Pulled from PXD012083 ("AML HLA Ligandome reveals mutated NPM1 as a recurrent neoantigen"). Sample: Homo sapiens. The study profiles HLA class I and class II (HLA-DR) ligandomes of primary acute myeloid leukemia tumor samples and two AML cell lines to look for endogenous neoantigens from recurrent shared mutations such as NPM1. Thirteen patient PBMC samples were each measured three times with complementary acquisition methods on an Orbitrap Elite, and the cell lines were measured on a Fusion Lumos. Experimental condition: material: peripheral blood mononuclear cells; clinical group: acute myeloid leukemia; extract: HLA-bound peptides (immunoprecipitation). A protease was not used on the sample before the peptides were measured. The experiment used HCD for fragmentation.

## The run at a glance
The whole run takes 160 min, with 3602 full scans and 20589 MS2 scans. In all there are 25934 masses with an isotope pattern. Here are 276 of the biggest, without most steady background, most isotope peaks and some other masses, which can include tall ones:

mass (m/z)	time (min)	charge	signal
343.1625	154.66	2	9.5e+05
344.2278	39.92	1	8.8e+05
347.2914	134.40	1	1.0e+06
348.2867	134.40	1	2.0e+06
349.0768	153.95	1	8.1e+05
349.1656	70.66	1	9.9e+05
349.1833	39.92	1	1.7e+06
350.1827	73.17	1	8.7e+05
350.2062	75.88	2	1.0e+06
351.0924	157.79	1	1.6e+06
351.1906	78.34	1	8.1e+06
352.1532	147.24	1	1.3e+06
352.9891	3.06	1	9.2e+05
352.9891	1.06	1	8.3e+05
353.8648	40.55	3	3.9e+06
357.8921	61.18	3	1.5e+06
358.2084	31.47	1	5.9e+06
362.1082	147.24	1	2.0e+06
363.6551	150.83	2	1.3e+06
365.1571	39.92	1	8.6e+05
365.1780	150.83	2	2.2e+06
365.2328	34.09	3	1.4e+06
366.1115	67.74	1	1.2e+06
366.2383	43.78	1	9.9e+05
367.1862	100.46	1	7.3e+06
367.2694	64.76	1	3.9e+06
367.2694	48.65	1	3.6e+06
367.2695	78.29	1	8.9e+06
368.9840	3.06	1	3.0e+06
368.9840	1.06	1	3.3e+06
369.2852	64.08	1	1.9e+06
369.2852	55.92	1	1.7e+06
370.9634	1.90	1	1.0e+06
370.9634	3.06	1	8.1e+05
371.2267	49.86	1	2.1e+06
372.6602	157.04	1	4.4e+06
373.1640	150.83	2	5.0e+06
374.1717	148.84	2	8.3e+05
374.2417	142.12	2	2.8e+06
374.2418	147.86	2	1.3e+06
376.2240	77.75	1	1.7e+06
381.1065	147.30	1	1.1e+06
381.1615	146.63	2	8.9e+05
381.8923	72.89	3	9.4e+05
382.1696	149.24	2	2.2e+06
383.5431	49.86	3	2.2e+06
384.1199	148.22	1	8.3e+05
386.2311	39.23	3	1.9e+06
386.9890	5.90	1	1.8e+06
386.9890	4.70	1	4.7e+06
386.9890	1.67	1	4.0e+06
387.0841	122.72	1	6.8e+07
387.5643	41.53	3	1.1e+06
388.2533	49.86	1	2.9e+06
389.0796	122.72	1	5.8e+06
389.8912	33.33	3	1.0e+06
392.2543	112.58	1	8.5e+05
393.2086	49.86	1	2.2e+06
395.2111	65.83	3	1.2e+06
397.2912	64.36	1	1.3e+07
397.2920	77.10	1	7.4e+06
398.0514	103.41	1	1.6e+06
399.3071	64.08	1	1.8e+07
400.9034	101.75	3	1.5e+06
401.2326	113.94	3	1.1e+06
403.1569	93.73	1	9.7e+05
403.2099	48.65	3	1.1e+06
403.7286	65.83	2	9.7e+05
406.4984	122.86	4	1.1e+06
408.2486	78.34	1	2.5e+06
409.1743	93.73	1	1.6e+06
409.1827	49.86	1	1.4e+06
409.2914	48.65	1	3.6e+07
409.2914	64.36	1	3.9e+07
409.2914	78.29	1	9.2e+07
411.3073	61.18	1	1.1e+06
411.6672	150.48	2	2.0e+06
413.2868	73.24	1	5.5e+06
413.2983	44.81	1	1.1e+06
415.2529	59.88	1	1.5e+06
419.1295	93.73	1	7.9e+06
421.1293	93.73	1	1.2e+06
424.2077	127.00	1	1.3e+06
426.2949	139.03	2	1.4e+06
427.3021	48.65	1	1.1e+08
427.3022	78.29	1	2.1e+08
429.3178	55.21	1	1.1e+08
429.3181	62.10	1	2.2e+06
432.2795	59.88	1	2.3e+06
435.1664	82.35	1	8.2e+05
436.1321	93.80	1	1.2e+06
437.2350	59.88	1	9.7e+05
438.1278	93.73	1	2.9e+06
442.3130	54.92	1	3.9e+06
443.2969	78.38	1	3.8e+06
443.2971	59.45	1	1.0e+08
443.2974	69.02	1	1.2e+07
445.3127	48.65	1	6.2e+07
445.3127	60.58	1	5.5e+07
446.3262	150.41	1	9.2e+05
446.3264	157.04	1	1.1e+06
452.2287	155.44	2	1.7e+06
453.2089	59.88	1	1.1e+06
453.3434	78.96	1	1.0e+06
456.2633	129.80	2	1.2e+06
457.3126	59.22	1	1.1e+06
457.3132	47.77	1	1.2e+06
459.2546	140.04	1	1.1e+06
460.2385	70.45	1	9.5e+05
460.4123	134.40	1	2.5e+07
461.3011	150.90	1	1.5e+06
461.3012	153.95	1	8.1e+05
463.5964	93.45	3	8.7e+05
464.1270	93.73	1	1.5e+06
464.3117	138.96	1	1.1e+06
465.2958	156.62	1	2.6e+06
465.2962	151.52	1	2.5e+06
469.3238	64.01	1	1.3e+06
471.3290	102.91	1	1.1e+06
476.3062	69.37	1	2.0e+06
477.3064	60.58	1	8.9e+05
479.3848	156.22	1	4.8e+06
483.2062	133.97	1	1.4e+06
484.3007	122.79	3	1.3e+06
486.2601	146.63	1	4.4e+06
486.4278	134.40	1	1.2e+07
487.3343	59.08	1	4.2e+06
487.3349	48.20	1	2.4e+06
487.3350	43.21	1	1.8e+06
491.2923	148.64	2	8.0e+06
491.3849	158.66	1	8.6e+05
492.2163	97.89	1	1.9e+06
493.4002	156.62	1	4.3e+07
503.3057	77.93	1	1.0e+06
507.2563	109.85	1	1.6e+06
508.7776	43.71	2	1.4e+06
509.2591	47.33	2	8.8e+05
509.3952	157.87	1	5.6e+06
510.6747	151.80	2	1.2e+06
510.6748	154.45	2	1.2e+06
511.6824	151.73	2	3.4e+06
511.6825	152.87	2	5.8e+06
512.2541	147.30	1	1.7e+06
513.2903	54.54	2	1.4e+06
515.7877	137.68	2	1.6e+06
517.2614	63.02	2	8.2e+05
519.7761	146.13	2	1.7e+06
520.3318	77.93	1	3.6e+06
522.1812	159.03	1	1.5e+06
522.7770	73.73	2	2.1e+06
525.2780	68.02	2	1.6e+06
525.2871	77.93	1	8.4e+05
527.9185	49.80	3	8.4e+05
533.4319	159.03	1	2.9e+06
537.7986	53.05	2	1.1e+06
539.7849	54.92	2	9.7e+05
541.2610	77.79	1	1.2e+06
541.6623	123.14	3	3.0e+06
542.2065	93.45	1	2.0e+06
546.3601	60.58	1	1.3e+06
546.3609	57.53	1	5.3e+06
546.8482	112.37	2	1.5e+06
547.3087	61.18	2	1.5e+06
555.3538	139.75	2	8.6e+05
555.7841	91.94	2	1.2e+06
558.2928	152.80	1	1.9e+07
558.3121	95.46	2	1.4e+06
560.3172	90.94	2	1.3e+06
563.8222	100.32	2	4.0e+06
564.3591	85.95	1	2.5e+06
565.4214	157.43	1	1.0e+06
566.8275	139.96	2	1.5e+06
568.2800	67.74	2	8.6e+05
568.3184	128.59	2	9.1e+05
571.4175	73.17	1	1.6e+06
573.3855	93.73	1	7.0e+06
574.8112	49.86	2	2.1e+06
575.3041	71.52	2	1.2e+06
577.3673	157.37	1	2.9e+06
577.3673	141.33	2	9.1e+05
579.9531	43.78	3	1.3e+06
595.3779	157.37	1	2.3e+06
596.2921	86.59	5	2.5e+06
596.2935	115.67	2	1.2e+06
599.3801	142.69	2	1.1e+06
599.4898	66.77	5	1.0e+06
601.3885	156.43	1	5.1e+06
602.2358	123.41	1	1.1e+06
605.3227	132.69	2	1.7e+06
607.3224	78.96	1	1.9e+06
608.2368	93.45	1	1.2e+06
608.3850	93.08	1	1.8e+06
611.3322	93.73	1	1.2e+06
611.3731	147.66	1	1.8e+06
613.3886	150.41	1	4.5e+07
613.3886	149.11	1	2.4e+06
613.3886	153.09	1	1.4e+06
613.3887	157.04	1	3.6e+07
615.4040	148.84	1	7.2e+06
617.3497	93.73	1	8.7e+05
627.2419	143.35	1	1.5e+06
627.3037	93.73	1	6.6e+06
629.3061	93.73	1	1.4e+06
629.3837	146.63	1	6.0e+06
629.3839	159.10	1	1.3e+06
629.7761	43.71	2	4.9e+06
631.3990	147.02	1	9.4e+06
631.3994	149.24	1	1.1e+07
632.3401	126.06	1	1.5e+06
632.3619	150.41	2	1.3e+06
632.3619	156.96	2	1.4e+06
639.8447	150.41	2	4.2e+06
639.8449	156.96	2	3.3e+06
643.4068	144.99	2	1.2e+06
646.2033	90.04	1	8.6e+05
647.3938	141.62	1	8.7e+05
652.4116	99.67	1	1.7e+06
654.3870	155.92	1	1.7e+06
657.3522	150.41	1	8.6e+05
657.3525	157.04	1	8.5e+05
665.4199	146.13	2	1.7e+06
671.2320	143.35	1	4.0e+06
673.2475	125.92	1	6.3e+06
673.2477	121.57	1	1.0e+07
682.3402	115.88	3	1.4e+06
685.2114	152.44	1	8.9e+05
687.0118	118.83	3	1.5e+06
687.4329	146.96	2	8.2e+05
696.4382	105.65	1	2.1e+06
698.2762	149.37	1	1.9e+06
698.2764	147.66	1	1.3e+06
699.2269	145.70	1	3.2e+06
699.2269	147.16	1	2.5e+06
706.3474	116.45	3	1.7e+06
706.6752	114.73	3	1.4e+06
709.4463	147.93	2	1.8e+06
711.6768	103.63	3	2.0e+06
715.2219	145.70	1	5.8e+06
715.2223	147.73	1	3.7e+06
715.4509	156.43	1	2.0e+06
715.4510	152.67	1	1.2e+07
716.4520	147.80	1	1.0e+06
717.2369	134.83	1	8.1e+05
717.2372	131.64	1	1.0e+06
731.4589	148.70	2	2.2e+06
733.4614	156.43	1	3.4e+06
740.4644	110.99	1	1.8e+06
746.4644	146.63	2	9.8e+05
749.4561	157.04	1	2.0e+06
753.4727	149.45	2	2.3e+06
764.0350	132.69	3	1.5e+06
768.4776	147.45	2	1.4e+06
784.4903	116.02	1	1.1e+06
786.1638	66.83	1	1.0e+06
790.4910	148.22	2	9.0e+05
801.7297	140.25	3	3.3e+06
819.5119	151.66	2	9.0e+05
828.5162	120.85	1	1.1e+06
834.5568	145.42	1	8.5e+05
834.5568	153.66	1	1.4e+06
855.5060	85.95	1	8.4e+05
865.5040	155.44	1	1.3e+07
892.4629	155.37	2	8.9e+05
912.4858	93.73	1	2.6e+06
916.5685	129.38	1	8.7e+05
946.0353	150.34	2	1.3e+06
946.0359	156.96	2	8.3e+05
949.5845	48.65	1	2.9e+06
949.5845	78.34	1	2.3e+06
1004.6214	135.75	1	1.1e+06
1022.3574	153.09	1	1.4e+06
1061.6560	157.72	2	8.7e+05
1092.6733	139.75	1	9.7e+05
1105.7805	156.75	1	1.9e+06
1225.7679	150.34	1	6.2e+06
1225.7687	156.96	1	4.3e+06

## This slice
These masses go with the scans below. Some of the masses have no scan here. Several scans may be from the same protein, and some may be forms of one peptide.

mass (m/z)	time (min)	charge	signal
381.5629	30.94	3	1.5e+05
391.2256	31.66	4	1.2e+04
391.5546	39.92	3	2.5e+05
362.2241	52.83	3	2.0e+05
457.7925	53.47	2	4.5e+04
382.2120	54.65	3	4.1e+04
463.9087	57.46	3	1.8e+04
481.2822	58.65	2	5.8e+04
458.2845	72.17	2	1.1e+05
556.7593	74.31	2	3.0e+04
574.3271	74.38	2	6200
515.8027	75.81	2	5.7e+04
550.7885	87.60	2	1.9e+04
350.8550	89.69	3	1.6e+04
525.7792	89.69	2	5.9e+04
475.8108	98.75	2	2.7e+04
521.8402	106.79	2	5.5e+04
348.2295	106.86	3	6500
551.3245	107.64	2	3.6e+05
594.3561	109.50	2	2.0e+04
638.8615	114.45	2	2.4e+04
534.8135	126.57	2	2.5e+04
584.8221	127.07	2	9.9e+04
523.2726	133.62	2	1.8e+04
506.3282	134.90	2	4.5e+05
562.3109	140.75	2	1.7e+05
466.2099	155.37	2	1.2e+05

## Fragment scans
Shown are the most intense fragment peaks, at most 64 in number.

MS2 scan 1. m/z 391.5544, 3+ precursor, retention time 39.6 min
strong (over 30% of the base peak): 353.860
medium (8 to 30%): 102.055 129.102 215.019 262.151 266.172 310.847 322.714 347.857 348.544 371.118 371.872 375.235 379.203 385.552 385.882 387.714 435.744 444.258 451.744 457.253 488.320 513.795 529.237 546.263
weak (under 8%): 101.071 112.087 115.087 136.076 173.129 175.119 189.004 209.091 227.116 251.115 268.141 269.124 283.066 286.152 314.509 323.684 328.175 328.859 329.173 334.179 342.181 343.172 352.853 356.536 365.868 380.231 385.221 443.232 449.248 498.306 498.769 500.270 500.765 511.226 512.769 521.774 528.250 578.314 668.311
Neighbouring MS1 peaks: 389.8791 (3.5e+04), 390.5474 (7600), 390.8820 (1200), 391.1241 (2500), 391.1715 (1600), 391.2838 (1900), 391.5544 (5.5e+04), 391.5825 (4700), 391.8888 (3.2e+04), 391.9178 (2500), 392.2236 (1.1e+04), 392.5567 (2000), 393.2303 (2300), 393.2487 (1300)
Peptide: ERQDRISRL (prob. 99%)
From: Protein ZNRD2 (ZNRD2, O60232)
Peaks accounted for:
mz,ion
101.071,Imm-Q
102.055,a1
112.087,Imm-R-NH3
268.141,b2-H2O
269.124,b2-NH3
286.152,b2
322.714,y5++
343.172,b5++
375.235,y3
380.231,y6++
385.221,int. DRI
385.552,precursor-H2O+++
385.882,precursor-NH3+++
435.744,y7-NH3++
443.232,b7++
444.258,y7++
488.320,y4
511.226,b4-H2O
512.769,b8-NH3++
513.795,y8-NH3++
529.237,b4
668.311,b5-NH3

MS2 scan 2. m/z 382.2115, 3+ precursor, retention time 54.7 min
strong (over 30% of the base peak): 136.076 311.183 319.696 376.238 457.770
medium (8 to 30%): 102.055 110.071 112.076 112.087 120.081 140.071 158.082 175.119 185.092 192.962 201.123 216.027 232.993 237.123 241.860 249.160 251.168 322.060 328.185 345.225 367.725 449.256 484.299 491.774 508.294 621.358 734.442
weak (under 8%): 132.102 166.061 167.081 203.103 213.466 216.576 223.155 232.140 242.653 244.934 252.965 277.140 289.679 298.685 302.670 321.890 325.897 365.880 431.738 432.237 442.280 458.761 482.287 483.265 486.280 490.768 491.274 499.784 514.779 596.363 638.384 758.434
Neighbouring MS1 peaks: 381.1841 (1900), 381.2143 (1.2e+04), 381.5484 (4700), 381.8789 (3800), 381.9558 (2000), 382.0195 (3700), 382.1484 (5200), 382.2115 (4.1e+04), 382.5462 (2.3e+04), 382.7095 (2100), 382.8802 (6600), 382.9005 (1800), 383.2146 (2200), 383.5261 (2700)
Peptide: ETYLHRIGR (prob. 99%)
From: Probable ATP-dependent RNA helicase DDX6 (DDX6, P26196) (or a close relative)
Peaks accounted for:
mz,ion
102.055,a1
110.071,Imm-H
112.087,Imm-R-NH3
136.076,Imm-Y
175.119,y1
203.103,a2
232.140,y2
242.653,y4-NH3++
251.168,y4++
311.183,y5-NH3++
319.696,y5++
345.225,y3
367.725,y6-NH3++
376.238,y6++
449.256,y7-NH3++
457.770,y7++
484.299,y4-NH3
499.784,y8-NH3++
508.294,y8++
621.358,y5-NH3
638.384,y5
734.442,y6-NH3

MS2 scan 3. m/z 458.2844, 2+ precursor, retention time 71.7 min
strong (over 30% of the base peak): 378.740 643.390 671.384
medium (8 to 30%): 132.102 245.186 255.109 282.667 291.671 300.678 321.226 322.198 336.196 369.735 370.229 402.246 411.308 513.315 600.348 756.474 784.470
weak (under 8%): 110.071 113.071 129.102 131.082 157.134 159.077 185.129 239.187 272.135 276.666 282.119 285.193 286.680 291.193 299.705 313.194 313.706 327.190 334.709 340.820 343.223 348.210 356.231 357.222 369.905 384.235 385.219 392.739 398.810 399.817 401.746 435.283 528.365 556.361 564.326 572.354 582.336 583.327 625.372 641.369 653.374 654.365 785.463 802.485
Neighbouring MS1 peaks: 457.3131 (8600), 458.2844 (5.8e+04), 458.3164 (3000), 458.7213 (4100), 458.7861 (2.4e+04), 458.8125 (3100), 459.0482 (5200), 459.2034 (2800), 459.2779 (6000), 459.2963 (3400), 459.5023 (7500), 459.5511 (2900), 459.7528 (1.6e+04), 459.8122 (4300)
Peptide: DRLKSALL (prob. 98%)
From: Splicing factor 3A subunit 3 (SF3A3, Q12874)
Peaks accounted for:
mz,ion
132.102,y1
245.186,y2
255.109,b2-NH3
272.135,b2
291.671,b5-H2O++
300.678,b5++
327.190,b6-H2O++
336.196,b6++
357.222,a3
385.219,b3
392.739,b7++
513.315,b4
572.354,a5
582.336,b5-H2O
600.348,b5
643.390,a6
653.374,b6-H2O
671.384,b6
756.474,a7
784.470,b7

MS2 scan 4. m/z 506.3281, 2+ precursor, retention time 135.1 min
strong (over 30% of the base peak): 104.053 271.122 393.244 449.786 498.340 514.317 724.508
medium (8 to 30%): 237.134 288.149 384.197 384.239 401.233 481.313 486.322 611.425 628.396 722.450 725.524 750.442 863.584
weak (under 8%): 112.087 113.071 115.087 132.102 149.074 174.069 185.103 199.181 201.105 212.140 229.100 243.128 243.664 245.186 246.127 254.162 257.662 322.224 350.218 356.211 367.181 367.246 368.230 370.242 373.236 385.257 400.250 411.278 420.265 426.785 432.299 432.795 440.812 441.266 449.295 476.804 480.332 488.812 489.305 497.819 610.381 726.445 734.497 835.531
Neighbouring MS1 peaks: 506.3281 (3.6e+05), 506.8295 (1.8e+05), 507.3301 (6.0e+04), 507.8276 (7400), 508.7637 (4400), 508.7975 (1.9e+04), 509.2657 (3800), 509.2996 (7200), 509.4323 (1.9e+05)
Peptide: MRLLPRLL (prob. 99%)
From: Translocon-associated protein subunit alpha (SSR1, P43307)
Peaks accounted for:
mz,ion
104.053,Imm-M
112.087,Imm-R-NH3
132.102,y1
245.186,y2
254.162,int. PR
257.662,b4++
271.122,b2-NH3
288.149,b2
367.246,int. LPR
373.236,a3
384.239,b6++
401.233,b3
432.299,y7-NH3++
440.812,y7++
480.332,y4-H2O
481.313,y4-NH3
486.322,a4
497.819,precursor-NH3++
498.340,y4
514.317,b4
611.425,y5
724.508,y6
750.442,b6-NH3
863.584,y7-NH3

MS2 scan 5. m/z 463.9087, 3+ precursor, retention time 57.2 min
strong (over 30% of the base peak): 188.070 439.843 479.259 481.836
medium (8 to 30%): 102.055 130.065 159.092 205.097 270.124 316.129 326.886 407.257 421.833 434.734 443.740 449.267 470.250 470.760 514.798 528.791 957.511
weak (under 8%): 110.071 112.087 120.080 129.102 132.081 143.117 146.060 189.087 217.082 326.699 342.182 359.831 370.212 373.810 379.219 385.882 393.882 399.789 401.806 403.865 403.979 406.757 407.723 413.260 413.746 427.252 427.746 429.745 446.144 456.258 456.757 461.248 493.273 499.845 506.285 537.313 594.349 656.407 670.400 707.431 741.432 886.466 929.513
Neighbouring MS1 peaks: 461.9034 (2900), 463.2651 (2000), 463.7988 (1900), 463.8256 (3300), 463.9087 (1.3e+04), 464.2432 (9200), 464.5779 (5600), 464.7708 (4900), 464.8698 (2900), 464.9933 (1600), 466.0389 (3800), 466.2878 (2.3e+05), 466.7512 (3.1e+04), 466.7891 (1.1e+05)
Peptide: RQKKESEAVEW (prob. 99%)
From: Moesin (MSN, P26038)
Peaks accounted for:
mz,ion
102.055,Imm-E
112.087,Imm-R-NH3
159.092,Imm-W
205.097,y1
316.129,y2-H2O
326.699,b5-H2O++
370.212,b6-H2O++
379.219,b6++
413.260,b3
434.734,b7-H2O++
443.740,b7++
470.250,b8-H2O++
479.259,b8++
528.791,b9++
670.400,b5
886.466,b7
929.513,a8
957.511,b8

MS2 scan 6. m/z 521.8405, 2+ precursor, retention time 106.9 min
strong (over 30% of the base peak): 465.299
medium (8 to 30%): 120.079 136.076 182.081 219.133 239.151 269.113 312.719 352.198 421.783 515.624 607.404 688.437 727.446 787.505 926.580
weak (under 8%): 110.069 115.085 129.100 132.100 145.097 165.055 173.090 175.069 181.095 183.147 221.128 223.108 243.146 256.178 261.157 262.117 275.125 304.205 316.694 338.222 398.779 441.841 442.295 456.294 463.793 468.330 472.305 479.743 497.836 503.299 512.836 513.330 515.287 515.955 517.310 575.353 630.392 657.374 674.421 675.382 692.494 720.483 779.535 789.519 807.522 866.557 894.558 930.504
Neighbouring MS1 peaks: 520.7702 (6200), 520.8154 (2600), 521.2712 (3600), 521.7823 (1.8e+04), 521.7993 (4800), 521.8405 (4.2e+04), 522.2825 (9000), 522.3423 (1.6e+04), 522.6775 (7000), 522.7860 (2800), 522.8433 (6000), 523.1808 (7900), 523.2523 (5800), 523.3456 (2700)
Peptide: VRVIRLSSL (prob. 90%)
From: C2 domain-containing protein 5 (C2CD5, Q86YS7)
Peaks accounted for:
mz,ion
132.100,y1
219.133,y2
239.151,b2-NH3
256.178,b2
304.205,b5-NH3++
312.719,b5++
338.222,b3-NH3
456.294,b8++
463.793,y8-NH3++
468.330,b4
472.305,y8++
512.836,precursor-H2O++
513.330,precursor-NH3++
575.353,y5
607.404,b5-NH3
688.437,y6
720.483,b6-NH3
787.505,y7
807.522,b7-NH3
894.558,b8-NH3
926.580,y8-NH3

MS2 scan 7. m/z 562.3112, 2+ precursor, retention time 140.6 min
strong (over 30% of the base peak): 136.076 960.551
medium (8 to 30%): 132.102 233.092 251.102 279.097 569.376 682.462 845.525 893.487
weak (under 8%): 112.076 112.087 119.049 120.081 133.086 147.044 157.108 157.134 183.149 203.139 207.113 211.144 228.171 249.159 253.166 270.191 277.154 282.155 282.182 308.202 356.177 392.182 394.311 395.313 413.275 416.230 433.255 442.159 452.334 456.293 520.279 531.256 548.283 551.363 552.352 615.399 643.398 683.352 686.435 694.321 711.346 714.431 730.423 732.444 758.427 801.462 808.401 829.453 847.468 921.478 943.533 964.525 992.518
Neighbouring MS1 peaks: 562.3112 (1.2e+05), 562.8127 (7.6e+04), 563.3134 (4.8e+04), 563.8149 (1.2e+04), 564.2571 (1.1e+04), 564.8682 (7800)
Peptide: YDYLRPIAL (prob. 99%)
From: Serine/threonine-protein phosphatase 4 regulatory subunit 1 (PPP4R1, Q8TF05)
Peaks accounted for:
mz,ion
112.087,Imm-R-NH3
132.102,y1
136.076,Imm-Y
183.149,int. PI-CO
203.139,y2
211.144,int. PI
249.159,int. YL-CO
251.102,a2
270.191,int. LR
277.154,int. YL
279.097,b2
282.182,int. PIA
356.177,b5++
392.182,int. DYL
413.275,y4
433.255,int. YLR
442.159,b3
548.283,int. DYLR
552.352,y5-NH3
569.376,y5
682.462,y6
683.352,a5
694.321,b5-NH3
711.346,b5
808.401,b6
845.525,y7
893.487,a7
921.478,b7
943.533,y8-NH3
960.551,y8
964.525,a8
992.518,b8

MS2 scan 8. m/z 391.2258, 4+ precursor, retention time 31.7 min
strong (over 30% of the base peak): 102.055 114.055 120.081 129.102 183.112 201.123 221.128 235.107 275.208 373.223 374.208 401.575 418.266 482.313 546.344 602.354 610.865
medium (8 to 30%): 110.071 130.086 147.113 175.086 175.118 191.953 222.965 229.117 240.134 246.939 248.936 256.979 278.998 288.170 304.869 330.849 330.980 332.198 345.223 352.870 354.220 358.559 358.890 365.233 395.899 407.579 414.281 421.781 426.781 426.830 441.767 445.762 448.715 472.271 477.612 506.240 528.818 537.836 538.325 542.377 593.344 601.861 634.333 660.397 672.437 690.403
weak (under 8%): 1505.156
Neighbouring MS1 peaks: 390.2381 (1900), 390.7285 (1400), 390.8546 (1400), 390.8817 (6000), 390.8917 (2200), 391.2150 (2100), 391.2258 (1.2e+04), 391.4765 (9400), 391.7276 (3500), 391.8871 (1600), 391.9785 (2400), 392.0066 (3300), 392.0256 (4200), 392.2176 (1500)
Peptide: (ac)-AEVEQKKKRTFR (prob. 99%)
From: Small ribosomal subunit protein uS19 (RPS15, P62841)
Peaks accounted for:
mz,ion
102.055,Imm-E
114.055,b1
120.081,Imm-F
175.118,y1
354.220,y5++
407.579,y9+++
418.266,y6++
482.313,y7++
546.344,y8++
601.861,y9-H2O++
602.354,y9-NH3++
610.865,y9++
660.397,y10++
690.403,y5-NH3

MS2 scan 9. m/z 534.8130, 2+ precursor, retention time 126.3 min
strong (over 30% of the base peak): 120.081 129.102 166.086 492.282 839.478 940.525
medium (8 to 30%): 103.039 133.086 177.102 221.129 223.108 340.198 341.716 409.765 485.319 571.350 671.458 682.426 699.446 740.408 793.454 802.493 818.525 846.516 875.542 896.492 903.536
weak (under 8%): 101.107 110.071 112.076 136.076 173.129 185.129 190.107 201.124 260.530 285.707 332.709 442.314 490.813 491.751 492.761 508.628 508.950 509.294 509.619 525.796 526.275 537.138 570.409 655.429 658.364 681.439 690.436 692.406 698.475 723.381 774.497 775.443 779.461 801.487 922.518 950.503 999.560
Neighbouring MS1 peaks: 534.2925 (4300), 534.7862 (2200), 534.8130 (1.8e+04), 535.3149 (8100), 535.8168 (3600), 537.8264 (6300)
Peptide: KTVRITFGF (prob. 99%)
From: MORC family CW-type zinc finger protein 3 (MORC3, Q14149)
Peaks accounted for:
mz,ion
101.107,a1
120.081,Imm-F
166.086,y1
173.129,int. TV-CO
201.124,int. TV
223.108,y2
341.716,b6-NH3++
485.319,b4
671.458,a6
681.439,b6-H2O
682.426,b6-NH3
699.446,b6
723.381,y6-NH3
740.408,y6
818.525,a7
839.478,y7
846.516,b7
875.542,a8
903.536,b8
922.518,y8-H2O
940.525,y8

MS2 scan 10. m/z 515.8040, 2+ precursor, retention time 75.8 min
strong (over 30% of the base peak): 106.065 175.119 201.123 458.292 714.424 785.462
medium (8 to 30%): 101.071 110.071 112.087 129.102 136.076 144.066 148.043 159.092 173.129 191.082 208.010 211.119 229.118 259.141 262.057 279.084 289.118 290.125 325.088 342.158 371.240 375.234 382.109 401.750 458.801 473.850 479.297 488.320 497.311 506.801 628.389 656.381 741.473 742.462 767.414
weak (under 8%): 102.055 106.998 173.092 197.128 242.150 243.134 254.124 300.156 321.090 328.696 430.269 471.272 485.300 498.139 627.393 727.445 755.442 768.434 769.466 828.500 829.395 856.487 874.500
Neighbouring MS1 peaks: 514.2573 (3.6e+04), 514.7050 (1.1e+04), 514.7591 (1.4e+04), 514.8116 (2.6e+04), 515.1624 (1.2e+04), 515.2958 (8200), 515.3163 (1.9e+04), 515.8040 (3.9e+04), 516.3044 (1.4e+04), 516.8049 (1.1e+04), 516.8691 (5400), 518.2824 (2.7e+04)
Peptide: DLASRLVTR (prob. 99%)
From: Leucyl-cystinyl aminopeptidase (LNPEP, Q9UIQ6)
Peaks accounted for:
mz,ion
112.087,Imm-R-NH3
175.119,y1
201.123,a2
229.118,b2
259.141,y2-NH3
300.156,b3
328.696,b6++
375.234,y3
401.750,y7++
458.292,y8++
488.320,y4
506.801,precursor-H2O++
627.393,y5-NH3
656.381,b6
714.424,y6-NH3
727.445,a7
755.442,b7
785.462,y7-NH3
828.500,a8
856.487,b8

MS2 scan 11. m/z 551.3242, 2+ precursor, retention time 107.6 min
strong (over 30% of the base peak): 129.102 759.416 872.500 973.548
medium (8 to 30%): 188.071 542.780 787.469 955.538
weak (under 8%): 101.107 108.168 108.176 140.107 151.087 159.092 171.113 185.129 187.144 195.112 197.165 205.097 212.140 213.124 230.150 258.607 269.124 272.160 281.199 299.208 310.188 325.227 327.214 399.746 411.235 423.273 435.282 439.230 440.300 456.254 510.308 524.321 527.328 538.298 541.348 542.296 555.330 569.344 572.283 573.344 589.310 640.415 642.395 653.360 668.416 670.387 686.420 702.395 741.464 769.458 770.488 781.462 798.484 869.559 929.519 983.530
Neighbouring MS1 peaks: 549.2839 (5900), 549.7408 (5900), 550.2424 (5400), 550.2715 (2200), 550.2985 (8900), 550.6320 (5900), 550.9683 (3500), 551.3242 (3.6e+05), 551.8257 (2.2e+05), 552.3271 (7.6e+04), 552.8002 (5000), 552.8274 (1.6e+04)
Peptide: KTIGLREVW (prob. 99%)
From: Moesin (MSN, P26038) (or a close relative)
Peaks accounted for:
mz,ion
101.107,a1
159.092,Imm-W
171.113,int. IG
205.097,y1
212.140,b2-H2O
213.124,b2-NH3
230.150,b2
272.160,int. TIG
325.227,b3-H2O
327.214,int. GLR
399.746,b7++
440.300,int. IGLR
456.254,int. GLRE
572.283,y4-NH3
589.310,y4
702.395,y5
759.416,y6
770.488,a7
781.462,b7-NH3
798.484,b7
872.500,y7
955.538,y8-H2O
973.548,y8

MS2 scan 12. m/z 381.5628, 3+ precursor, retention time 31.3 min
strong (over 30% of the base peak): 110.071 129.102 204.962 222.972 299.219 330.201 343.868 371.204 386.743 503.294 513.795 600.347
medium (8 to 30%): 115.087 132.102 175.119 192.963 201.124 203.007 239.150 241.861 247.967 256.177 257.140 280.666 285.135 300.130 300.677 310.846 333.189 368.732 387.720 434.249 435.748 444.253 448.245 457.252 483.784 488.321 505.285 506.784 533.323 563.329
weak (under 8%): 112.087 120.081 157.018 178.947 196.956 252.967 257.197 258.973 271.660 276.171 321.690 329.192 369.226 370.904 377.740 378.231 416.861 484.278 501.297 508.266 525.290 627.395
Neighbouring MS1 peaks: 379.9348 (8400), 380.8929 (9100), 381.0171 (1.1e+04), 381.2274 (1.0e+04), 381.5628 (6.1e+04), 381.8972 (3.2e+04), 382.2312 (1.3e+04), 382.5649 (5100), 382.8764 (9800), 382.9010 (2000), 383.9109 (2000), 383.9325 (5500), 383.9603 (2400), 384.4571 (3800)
Peptide: VRDQRTRVL (prob. 95%)
From: Protein spinster homolog 3 (SPNS3, Q6ZMD2)
Peaks accounted for:
mz,ion
112.087,Imm-R-NH3
120.081,b2-NH3++
132.102,y1
239.150,b2-NH3
256.177,b2
371.204,b3
377.740,y6-H2O++
378.231,y6-NH3++
386.743,y6++
444.253,y7++
448.245,b7-NH3++
488.321,y4
513.795,y8-NH3++
627.395,y5-NH3

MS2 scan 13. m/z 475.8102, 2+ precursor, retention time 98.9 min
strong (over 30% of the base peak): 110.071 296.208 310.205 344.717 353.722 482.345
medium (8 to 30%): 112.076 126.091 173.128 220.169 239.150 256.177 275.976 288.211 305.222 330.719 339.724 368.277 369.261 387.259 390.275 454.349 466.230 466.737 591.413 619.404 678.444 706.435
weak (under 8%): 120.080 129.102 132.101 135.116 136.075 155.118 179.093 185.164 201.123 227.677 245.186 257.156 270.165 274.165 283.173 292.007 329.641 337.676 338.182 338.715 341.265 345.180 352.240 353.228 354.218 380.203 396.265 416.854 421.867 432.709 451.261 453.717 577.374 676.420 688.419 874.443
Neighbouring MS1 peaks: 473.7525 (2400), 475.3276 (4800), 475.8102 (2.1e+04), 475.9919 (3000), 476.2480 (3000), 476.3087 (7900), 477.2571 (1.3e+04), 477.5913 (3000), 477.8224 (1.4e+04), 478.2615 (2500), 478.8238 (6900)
Peptide: VRIIHSLI (prob. 99%)
From: Sterile alpha motif domain-containing protein 9 (SAMD9, Q5K651)
Peaks accounted for:
mz,ion
110.071,Imm-H
132.101,y1
173.128,int. SL-CO
201.123,int. SL
239.150,b2-NH3
245.186,y2
256.177,b2
310.205,b5++
338.182,int. IHS
341.265,a3
344.717,b6-H2O++
353.722,b6++
369.261,b3
454.349,a4
482.345,b4
591.413,a5
619.404,b5
678.444,a6
688.419,b6-H2O
706.435,b6

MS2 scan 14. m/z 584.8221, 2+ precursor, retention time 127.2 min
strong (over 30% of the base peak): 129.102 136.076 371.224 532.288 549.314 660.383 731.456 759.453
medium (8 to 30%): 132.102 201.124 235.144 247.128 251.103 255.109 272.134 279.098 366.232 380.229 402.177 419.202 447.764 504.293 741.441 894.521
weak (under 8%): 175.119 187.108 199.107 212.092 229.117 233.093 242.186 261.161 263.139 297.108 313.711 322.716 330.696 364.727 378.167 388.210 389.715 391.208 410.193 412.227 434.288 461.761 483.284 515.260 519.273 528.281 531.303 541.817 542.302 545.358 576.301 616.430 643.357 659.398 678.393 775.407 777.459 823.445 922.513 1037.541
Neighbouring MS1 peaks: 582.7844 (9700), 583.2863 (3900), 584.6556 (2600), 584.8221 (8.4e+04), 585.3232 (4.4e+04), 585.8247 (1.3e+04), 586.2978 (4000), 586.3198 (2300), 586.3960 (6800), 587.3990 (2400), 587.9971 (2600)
Peptide: DRFLKVYDL (prob. 99%)
From: PAN2-PAN3 deadenylation complex catalytic subunit PAN2 (PAN2, Q504Q3)
Peaks accounted for:
mz,ion
132.102,y1
136.076,Imm-Y
229.117,y2-H2O
235.144,int. VY-CO
242.186,int. LK
247.128,y2
251.103,int. YD-CO
255.109,b2-NH3
261.161,int. FL
263.139,int. VY
272.134,b2
279.098,int. YD
330.696,b5++
371.224,b6-H2O++
378.167,int. VYD
380.229,b6++
391.208,a3
402.177,b3-NH3
410.193,y3
419.202,b3
461.761,b7++
504.293,a4
515.260,b4-NH3
519.273,b8++
532.288,b4
545.358,int. RFLK
643.357,b5-NH3
660.383,b5
731.456,a6
741.441,b6-H2O
759.453,b6
894.521,a7
922.513,b7
1037.541,b8

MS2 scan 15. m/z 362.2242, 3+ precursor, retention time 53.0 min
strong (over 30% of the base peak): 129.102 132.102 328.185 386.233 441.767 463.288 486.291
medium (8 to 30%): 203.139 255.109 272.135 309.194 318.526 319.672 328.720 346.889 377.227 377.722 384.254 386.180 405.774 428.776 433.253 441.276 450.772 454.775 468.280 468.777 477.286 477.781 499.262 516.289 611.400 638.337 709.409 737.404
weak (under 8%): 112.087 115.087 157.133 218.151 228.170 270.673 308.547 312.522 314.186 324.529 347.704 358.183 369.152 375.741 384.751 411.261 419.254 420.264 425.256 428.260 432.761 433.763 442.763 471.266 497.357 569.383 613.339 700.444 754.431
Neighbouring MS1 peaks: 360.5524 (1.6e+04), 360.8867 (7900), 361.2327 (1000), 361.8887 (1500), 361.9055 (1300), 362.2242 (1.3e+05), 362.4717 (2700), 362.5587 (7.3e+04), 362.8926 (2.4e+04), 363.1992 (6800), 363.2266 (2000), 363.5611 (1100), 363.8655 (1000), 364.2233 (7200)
Peptide: DRNLRVKAL (prob. 99%)
From: Telomerase-binding protein EST1A (SMG6, Q86US8)
Peaks accounted for:
mz,ion
112.087,Imm-R-NH3
132.102,y1
203.139,y2
255.109,b2-NH3
272.135,b2
319.672,b5-NH3++
328.185,b5++
358.183,a3
369.152,b3-NH3
377.722,b6++
386.180,b3
432.761,b7-H2O++
433.253,b7-NH3++
441.767,b7++
468.280,b8-H2O++
468.777,b8-NH3++
471.266,a4
477.286,b8++
497.357,int. LRVK
499.262,b4
569.383,y5-NH3
638.337,b5-NH3
737.404,b6-NH3
754.431,b6

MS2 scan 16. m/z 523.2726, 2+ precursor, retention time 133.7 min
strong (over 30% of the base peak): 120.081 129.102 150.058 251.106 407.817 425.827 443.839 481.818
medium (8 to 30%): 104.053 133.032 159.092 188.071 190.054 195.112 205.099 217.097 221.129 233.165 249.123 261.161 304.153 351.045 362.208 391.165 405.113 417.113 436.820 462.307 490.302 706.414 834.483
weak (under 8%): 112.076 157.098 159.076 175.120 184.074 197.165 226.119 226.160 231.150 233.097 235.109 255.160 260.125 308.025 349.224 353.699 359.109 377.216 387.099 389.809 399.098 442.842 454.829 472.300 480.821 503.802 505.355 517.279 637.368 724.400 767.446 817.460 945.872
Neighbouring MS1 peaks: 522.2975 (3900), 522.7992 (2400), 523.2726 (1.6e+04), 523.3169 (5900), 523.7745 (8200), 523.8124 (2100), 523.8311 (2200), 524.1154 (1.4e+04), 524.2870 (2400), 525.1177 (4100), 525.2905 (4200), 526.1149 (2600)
Peptide: KTFLFSATM (prob. 99%)
From: Probable ATP-dependent RNA helicase DDX47 (DDX47, Q9H0S4)
Peaks accounted for:
mz,ion
104.053,Imm-M
120.081,Imm-F
150.058,y1
233.097,y2-H2O
251.106,y2
260.125,int. SAT
349.224,a3
353.699,b6-H2O++
362.208,int. TFL
377.216,b3
391.165,y4-H2O
462.307,a4
490.302,b4
637.368,b5
724.400,b6

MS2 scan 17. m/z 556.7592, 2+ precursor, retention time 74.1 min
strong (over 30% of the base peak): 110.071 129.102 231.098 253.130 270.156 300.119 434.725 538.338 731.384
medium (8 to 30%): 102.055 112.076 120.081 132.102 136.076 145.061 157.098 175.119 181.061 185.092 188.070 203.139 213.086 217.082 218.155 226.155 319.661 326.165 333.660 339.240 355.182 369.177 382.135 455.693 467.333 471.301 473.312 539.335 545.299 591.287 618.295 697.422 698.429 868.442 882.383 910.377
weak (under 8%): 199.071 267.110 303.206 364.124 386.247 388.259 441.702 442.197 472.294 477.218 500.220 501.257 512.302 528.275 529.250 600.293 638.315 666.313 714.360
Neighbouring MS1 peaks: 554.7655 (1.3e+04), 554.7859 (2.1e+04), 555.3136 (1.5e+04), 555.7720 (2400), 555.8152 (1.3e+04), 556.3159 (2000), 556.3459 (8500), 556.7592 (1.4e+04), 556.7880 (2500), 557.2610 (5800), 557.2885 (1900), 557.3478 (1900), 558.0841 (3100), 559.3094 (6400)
Peptide: DEHWRGEAL (prob. 99%)
From: Centriolin (CNTRL, Q7Z7A1)
Peaks accounted for:
mz,ion
102.055,Imm-E
110.071,Imm-H
132.102,y1
203.139,y2
217.082,a2
364.124,b3-H2O
382.135,b3
434.725,y7++
455.693,b7++
528.275,y5-NH3
529.250,int. WRGE
545.299,y5
714.360,y6-NH3
731.384,y6
868.442,y7
882.383,a7
910.377,b7

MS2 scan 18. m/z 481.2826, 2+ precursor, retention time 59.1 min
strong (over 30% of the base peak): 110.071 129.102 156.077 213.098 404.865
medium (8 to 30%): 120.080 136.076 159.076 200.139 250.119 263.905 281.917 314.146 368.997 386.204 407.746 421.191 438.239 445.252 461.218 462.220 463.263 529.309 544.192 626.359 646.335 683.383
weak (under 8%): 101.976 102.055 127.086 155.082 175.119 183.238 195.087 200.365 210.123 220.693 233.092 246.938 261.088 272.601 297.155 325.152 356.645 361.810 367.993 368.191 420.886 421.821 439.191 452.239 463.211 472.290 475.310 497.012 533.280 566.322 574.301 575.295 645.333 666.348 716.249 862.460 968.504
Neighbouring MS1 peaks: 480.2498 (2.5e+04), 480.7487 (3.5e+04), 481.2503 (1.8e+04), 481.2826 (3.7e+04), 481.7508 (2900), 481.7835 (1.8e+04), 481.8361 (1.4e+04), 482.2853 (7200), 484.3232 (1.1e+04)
Peptide: not identified

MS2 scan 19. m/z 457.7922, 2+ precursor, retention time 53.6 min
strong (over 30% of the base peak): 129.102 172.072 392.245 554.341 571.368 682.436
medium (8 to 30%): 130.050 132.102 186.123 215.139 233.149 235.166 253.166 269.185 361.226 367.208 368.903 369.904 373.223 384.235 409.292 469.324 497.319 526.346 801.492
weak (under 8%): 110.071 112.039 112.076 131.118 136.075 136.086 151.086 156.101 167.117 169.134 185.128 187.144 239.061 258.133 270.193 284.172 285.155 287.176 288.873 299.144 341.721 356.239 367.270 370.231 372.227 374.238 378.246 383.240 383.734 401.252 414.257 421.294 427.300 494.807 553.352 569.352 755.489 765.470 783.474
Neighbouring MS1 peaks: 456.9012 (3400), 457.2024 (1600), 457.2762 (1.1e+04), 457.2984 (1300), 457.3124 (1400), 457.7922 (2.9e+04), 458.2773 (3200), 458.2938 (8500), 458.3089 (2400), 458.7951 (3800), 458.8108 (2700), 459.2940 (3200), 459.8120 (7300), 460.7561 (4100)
Peptide: IRNIGKTL (prob. 99%)
From: Small ribosomal subunit protein eS1 (RPS3A, P61247)
Peaks accounted for:
mz,ion
132.102,y1
215.139,y2-H2O
233.149,y2
253.166,b2-NH3
270.193,b2
285.155,int. NIG
341.721,b6++
356.239,a3
367.208,b3-NH3
383.240,b7-H2O++
383.734,b7-NH3++
384.235,b3
392.245,b7++
401.252,y7++
469.324,a4
497.319,b4
526.346,a5
554.341,b5
682.436,b6
765.470,b7-H2O
801.492,y7

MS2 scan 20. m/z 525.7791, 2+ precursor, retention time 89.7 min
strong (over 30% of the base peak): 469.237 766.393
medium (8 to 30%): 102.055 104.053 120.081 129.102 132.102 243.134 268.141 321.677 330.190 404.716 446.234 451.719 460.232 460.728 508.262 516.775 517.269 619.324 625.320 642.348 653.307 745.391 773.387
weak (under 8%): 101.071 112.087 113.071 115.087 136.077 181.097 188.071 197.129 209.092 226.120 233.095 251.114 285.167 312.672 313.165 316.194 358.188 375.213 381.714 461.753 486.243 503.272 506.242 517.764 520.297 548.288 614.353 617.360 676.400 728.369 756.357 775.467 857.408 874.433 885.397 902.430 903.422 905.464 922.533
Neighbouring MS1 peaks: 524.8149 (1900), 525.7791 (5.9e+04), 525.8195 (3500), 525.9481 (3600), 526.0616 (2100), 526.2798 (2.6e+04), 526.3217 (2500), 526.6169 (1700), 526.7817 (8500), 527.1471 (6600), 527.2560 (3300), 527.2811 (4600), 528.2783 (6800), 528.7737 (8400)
Peptide: QRFARMEL (prob. 99%)
From: Probable ATP-dependent RNA helicase DDX47 (DDX47, Q9H0S4)
Peaks accounted for:
mz,ion
101.071,a1
102.055,Imm-E
104.053,Imm-M
112.087,Imm-R-NH3
120.081,Imm-F
132.102,y1
243.134,y2-H2O
268.141,b2-NH3
285.167,b2
321.677,b5-NH3++
330.190,b5++
375.213,int. RFA
451.719,b7-NH3++
460.232,b7++
461.753,y7++
486.243,b4-NH3
503.272,b4
516.775,precursor-H2O++
517.269,precursor-NH3++
548.288,y4
619.324,y5
642.348,b5-NH3
766.393,y6
773.387,b6-NH3
902.430,b7-NH3
905.464,y7-NH3

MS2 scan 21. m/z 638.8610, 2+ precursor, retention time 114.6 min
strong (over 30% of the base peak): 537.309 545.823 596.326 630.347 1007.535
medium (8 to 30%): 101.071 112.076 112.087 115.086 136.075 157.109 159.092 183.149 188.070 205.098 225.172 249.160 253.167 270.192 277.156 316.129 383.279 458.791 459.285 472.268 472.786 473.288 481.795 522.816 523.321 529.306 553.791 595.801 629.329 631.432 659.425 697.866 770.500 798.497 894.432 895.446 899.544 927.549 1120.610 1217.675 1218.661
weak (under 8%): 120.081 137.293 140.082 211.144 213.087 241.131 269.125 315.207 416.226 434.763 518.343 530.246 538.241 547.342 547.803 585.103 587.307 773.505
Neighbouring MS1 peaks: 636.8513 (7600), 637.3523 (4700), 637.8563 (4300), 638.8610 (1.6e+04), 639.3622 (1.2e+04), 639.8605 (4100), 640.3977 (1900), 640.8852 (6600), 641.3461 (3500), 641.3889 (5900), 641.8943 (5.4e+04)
Peptide: RIIYIREQW (prob. 99%)
From: Spectrin beta chain, non-erythrocytic 1 (SPTBN1, Q01082)
Peaks accounted for:
mz,ion
101.071,Imm-Q
112.087,Imm-R-NH3
136.075,Imm-Y
159.092,Imm-W
205.098,y1
253.167,b2-NH3
270.192,b2
316.129,y2-NH3
383.279,b3
472.786,b7++
529.306,b4-NH3
630.347,precursor-NH3++
631.432,a5
659.425,b5
798.497,b6-NH3
894.432,y6
927.549,b7-NH3
1007.535,y7
1120.610,y8

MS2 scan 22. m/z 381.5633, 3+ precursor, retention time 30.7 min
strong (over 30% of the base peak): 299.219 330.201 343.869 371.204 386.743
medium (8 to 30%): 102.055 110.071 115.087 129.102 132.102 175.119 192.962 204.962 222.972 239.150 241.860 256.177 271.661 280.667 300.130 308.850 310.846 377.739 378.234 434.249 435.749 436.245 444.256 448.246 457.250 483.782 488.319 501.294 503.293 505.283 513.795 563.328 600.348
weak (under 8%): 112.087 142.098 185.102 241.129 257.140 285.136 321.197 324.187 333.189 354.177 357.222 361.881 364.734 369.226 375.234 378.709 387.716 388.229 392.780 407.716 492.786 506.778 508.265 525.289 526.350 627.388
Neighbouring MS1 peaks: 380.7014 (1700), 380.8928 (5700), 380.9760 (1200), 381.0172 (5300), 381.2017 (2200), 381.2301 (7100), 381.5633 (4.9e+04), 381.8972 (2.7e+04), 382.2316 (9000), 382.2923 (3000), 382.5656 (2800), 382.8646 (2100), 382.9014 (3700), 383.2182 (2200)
The same precursor as scan 12. Shared peaks include that scan's b2, b3, y1, y4, y6++ and y7++.
Peptide: VRDQRTRVL (prob. 99%)
From: Protein spinster homolog 3 (SPNS3, Q6ZMD2)
Peaks accounted for:
mz,ion
112.087,Imm-R-NH3
132.102,y1
239.150,b2-NH3
241.129,b4-H2O++
256.177,b2
354.177,b3-NH3
357.222,int. TRV
371.204,b3
377.739,y6-H2O++
378.234,y6-NH3++
378.709,b6++
386.743,y6++
444.256,y7++
448.246,b7-NH3++
488.319,y4
513.795,y8-NH3++
627.388,y5-NH3

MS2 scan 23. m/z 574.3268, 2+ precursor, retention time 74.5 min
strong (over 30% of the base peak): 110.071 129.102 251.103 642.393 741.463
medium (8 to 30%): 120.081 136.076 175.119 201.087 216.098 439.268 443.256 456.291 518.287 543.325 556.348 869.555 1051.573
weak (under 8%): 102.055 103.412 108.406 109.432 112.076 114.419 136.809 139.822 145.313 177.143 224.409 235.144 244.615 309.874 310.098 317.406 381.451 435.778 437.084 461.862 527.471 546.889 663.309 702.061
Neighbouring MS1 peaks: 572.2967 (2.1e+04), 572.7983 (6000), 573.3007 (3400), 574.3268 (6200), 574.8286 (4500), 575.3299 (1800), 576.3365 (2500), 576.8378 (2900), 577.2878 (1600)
Peptide: DYKVVSPALR (prob. 99%)
From: Importin subunit alpha-5 (KPNA1, P52294) (or a close relative)
Peaks accounted for:
mz,ion
136.076,Imm-Y
175.119,y1
251.103,a2
439.268,y4-NH3
456.291,y4
543.325,y5
642.393,y6
741.463,y7
869.555,y8

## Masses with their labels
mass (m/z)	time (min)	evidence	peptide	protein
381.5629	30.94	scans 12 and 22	VRDQRTRVL	SPNS3
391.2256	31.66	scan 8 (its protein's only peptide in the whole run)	(ac)-AEVEQKKKRTFR	RPS15 (rests on one peptide)
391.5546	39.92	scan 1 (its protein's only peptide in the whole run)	ERQDRISRL	ZNRD2 (rests on one peptide)
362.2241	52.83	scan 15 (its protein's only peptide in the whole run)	DRNLRVKAL	SMG6 (rests on one peptide)
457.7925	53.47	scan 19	IRNIGKTL	RPS3A
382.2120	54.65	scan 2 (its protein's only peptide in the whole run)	ETYLHRIGR	DDX6 (or a close relative) (rests on one peptide)
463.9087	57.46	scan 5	RQKKESEAVEW	MSN
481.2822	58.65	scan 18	unknown	-
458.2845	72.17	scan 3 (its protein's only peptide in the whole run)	DRLKSALL	SF3A3 (rests on one peptide)
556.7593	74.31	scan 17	DEHWRGEAL	CNTRL
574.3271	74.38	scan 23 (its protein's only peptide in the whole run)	DYKVVSPALR	KPNA1 (or a close relative) (rests on one peptide)
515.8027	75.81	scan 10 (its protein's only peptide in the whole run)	DLASRLVTR	LNPEP (rests on one peptide)
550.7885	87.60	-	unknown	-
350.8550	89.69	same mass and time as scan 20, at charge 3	QRFARMEL	DDX47
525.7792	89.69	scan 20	QRFARMEL	DDX47
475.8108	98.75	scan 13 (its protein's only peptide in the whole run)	VRIIHSLI	SAMD9 (rests on one peptide)
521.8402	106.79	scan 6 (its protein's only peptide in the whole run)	VRVIRLSSL	C2CD5 (rests on one peptide)
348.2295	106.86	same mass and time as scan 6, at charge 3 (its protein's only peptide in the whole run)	VRVIRLSSL	C2CD5 (rests on one peptide)
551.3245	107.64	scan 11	KTIGLREVW	MSN (or a close relative)
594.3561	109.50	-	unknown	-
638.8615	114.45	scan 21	RIIYIREQW	SPTBN1
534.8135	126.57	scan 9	KTVRITFGF	MORC3
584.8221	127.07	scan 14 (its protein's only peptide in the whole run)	DRFLKVYDL	PAN2 (rests on one peptide)
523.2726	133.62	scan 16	KTFLFSATM	DDX47
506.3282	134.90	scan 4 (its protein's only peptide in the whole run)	MRLLPRLL	SSR1 (rests on one peptide)
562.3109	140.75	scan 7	YDYLRPIAL	PPP4R1
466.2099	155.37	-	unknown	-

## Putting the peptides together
- Scans 5 and 11: 2 peptides of Moesin (MSN, P26038). These scans cover residues 35-43 and 435-445 of its 577 residues. 1 of the peptides could also come from a close relative.
- Scans 16 and 20: 2 peptides of Probable ATP-dependent RNA helicase DDX47 (DDX47, Q9H0S4). These scans cover residues 200-208 and 407-414 of its 455 residues.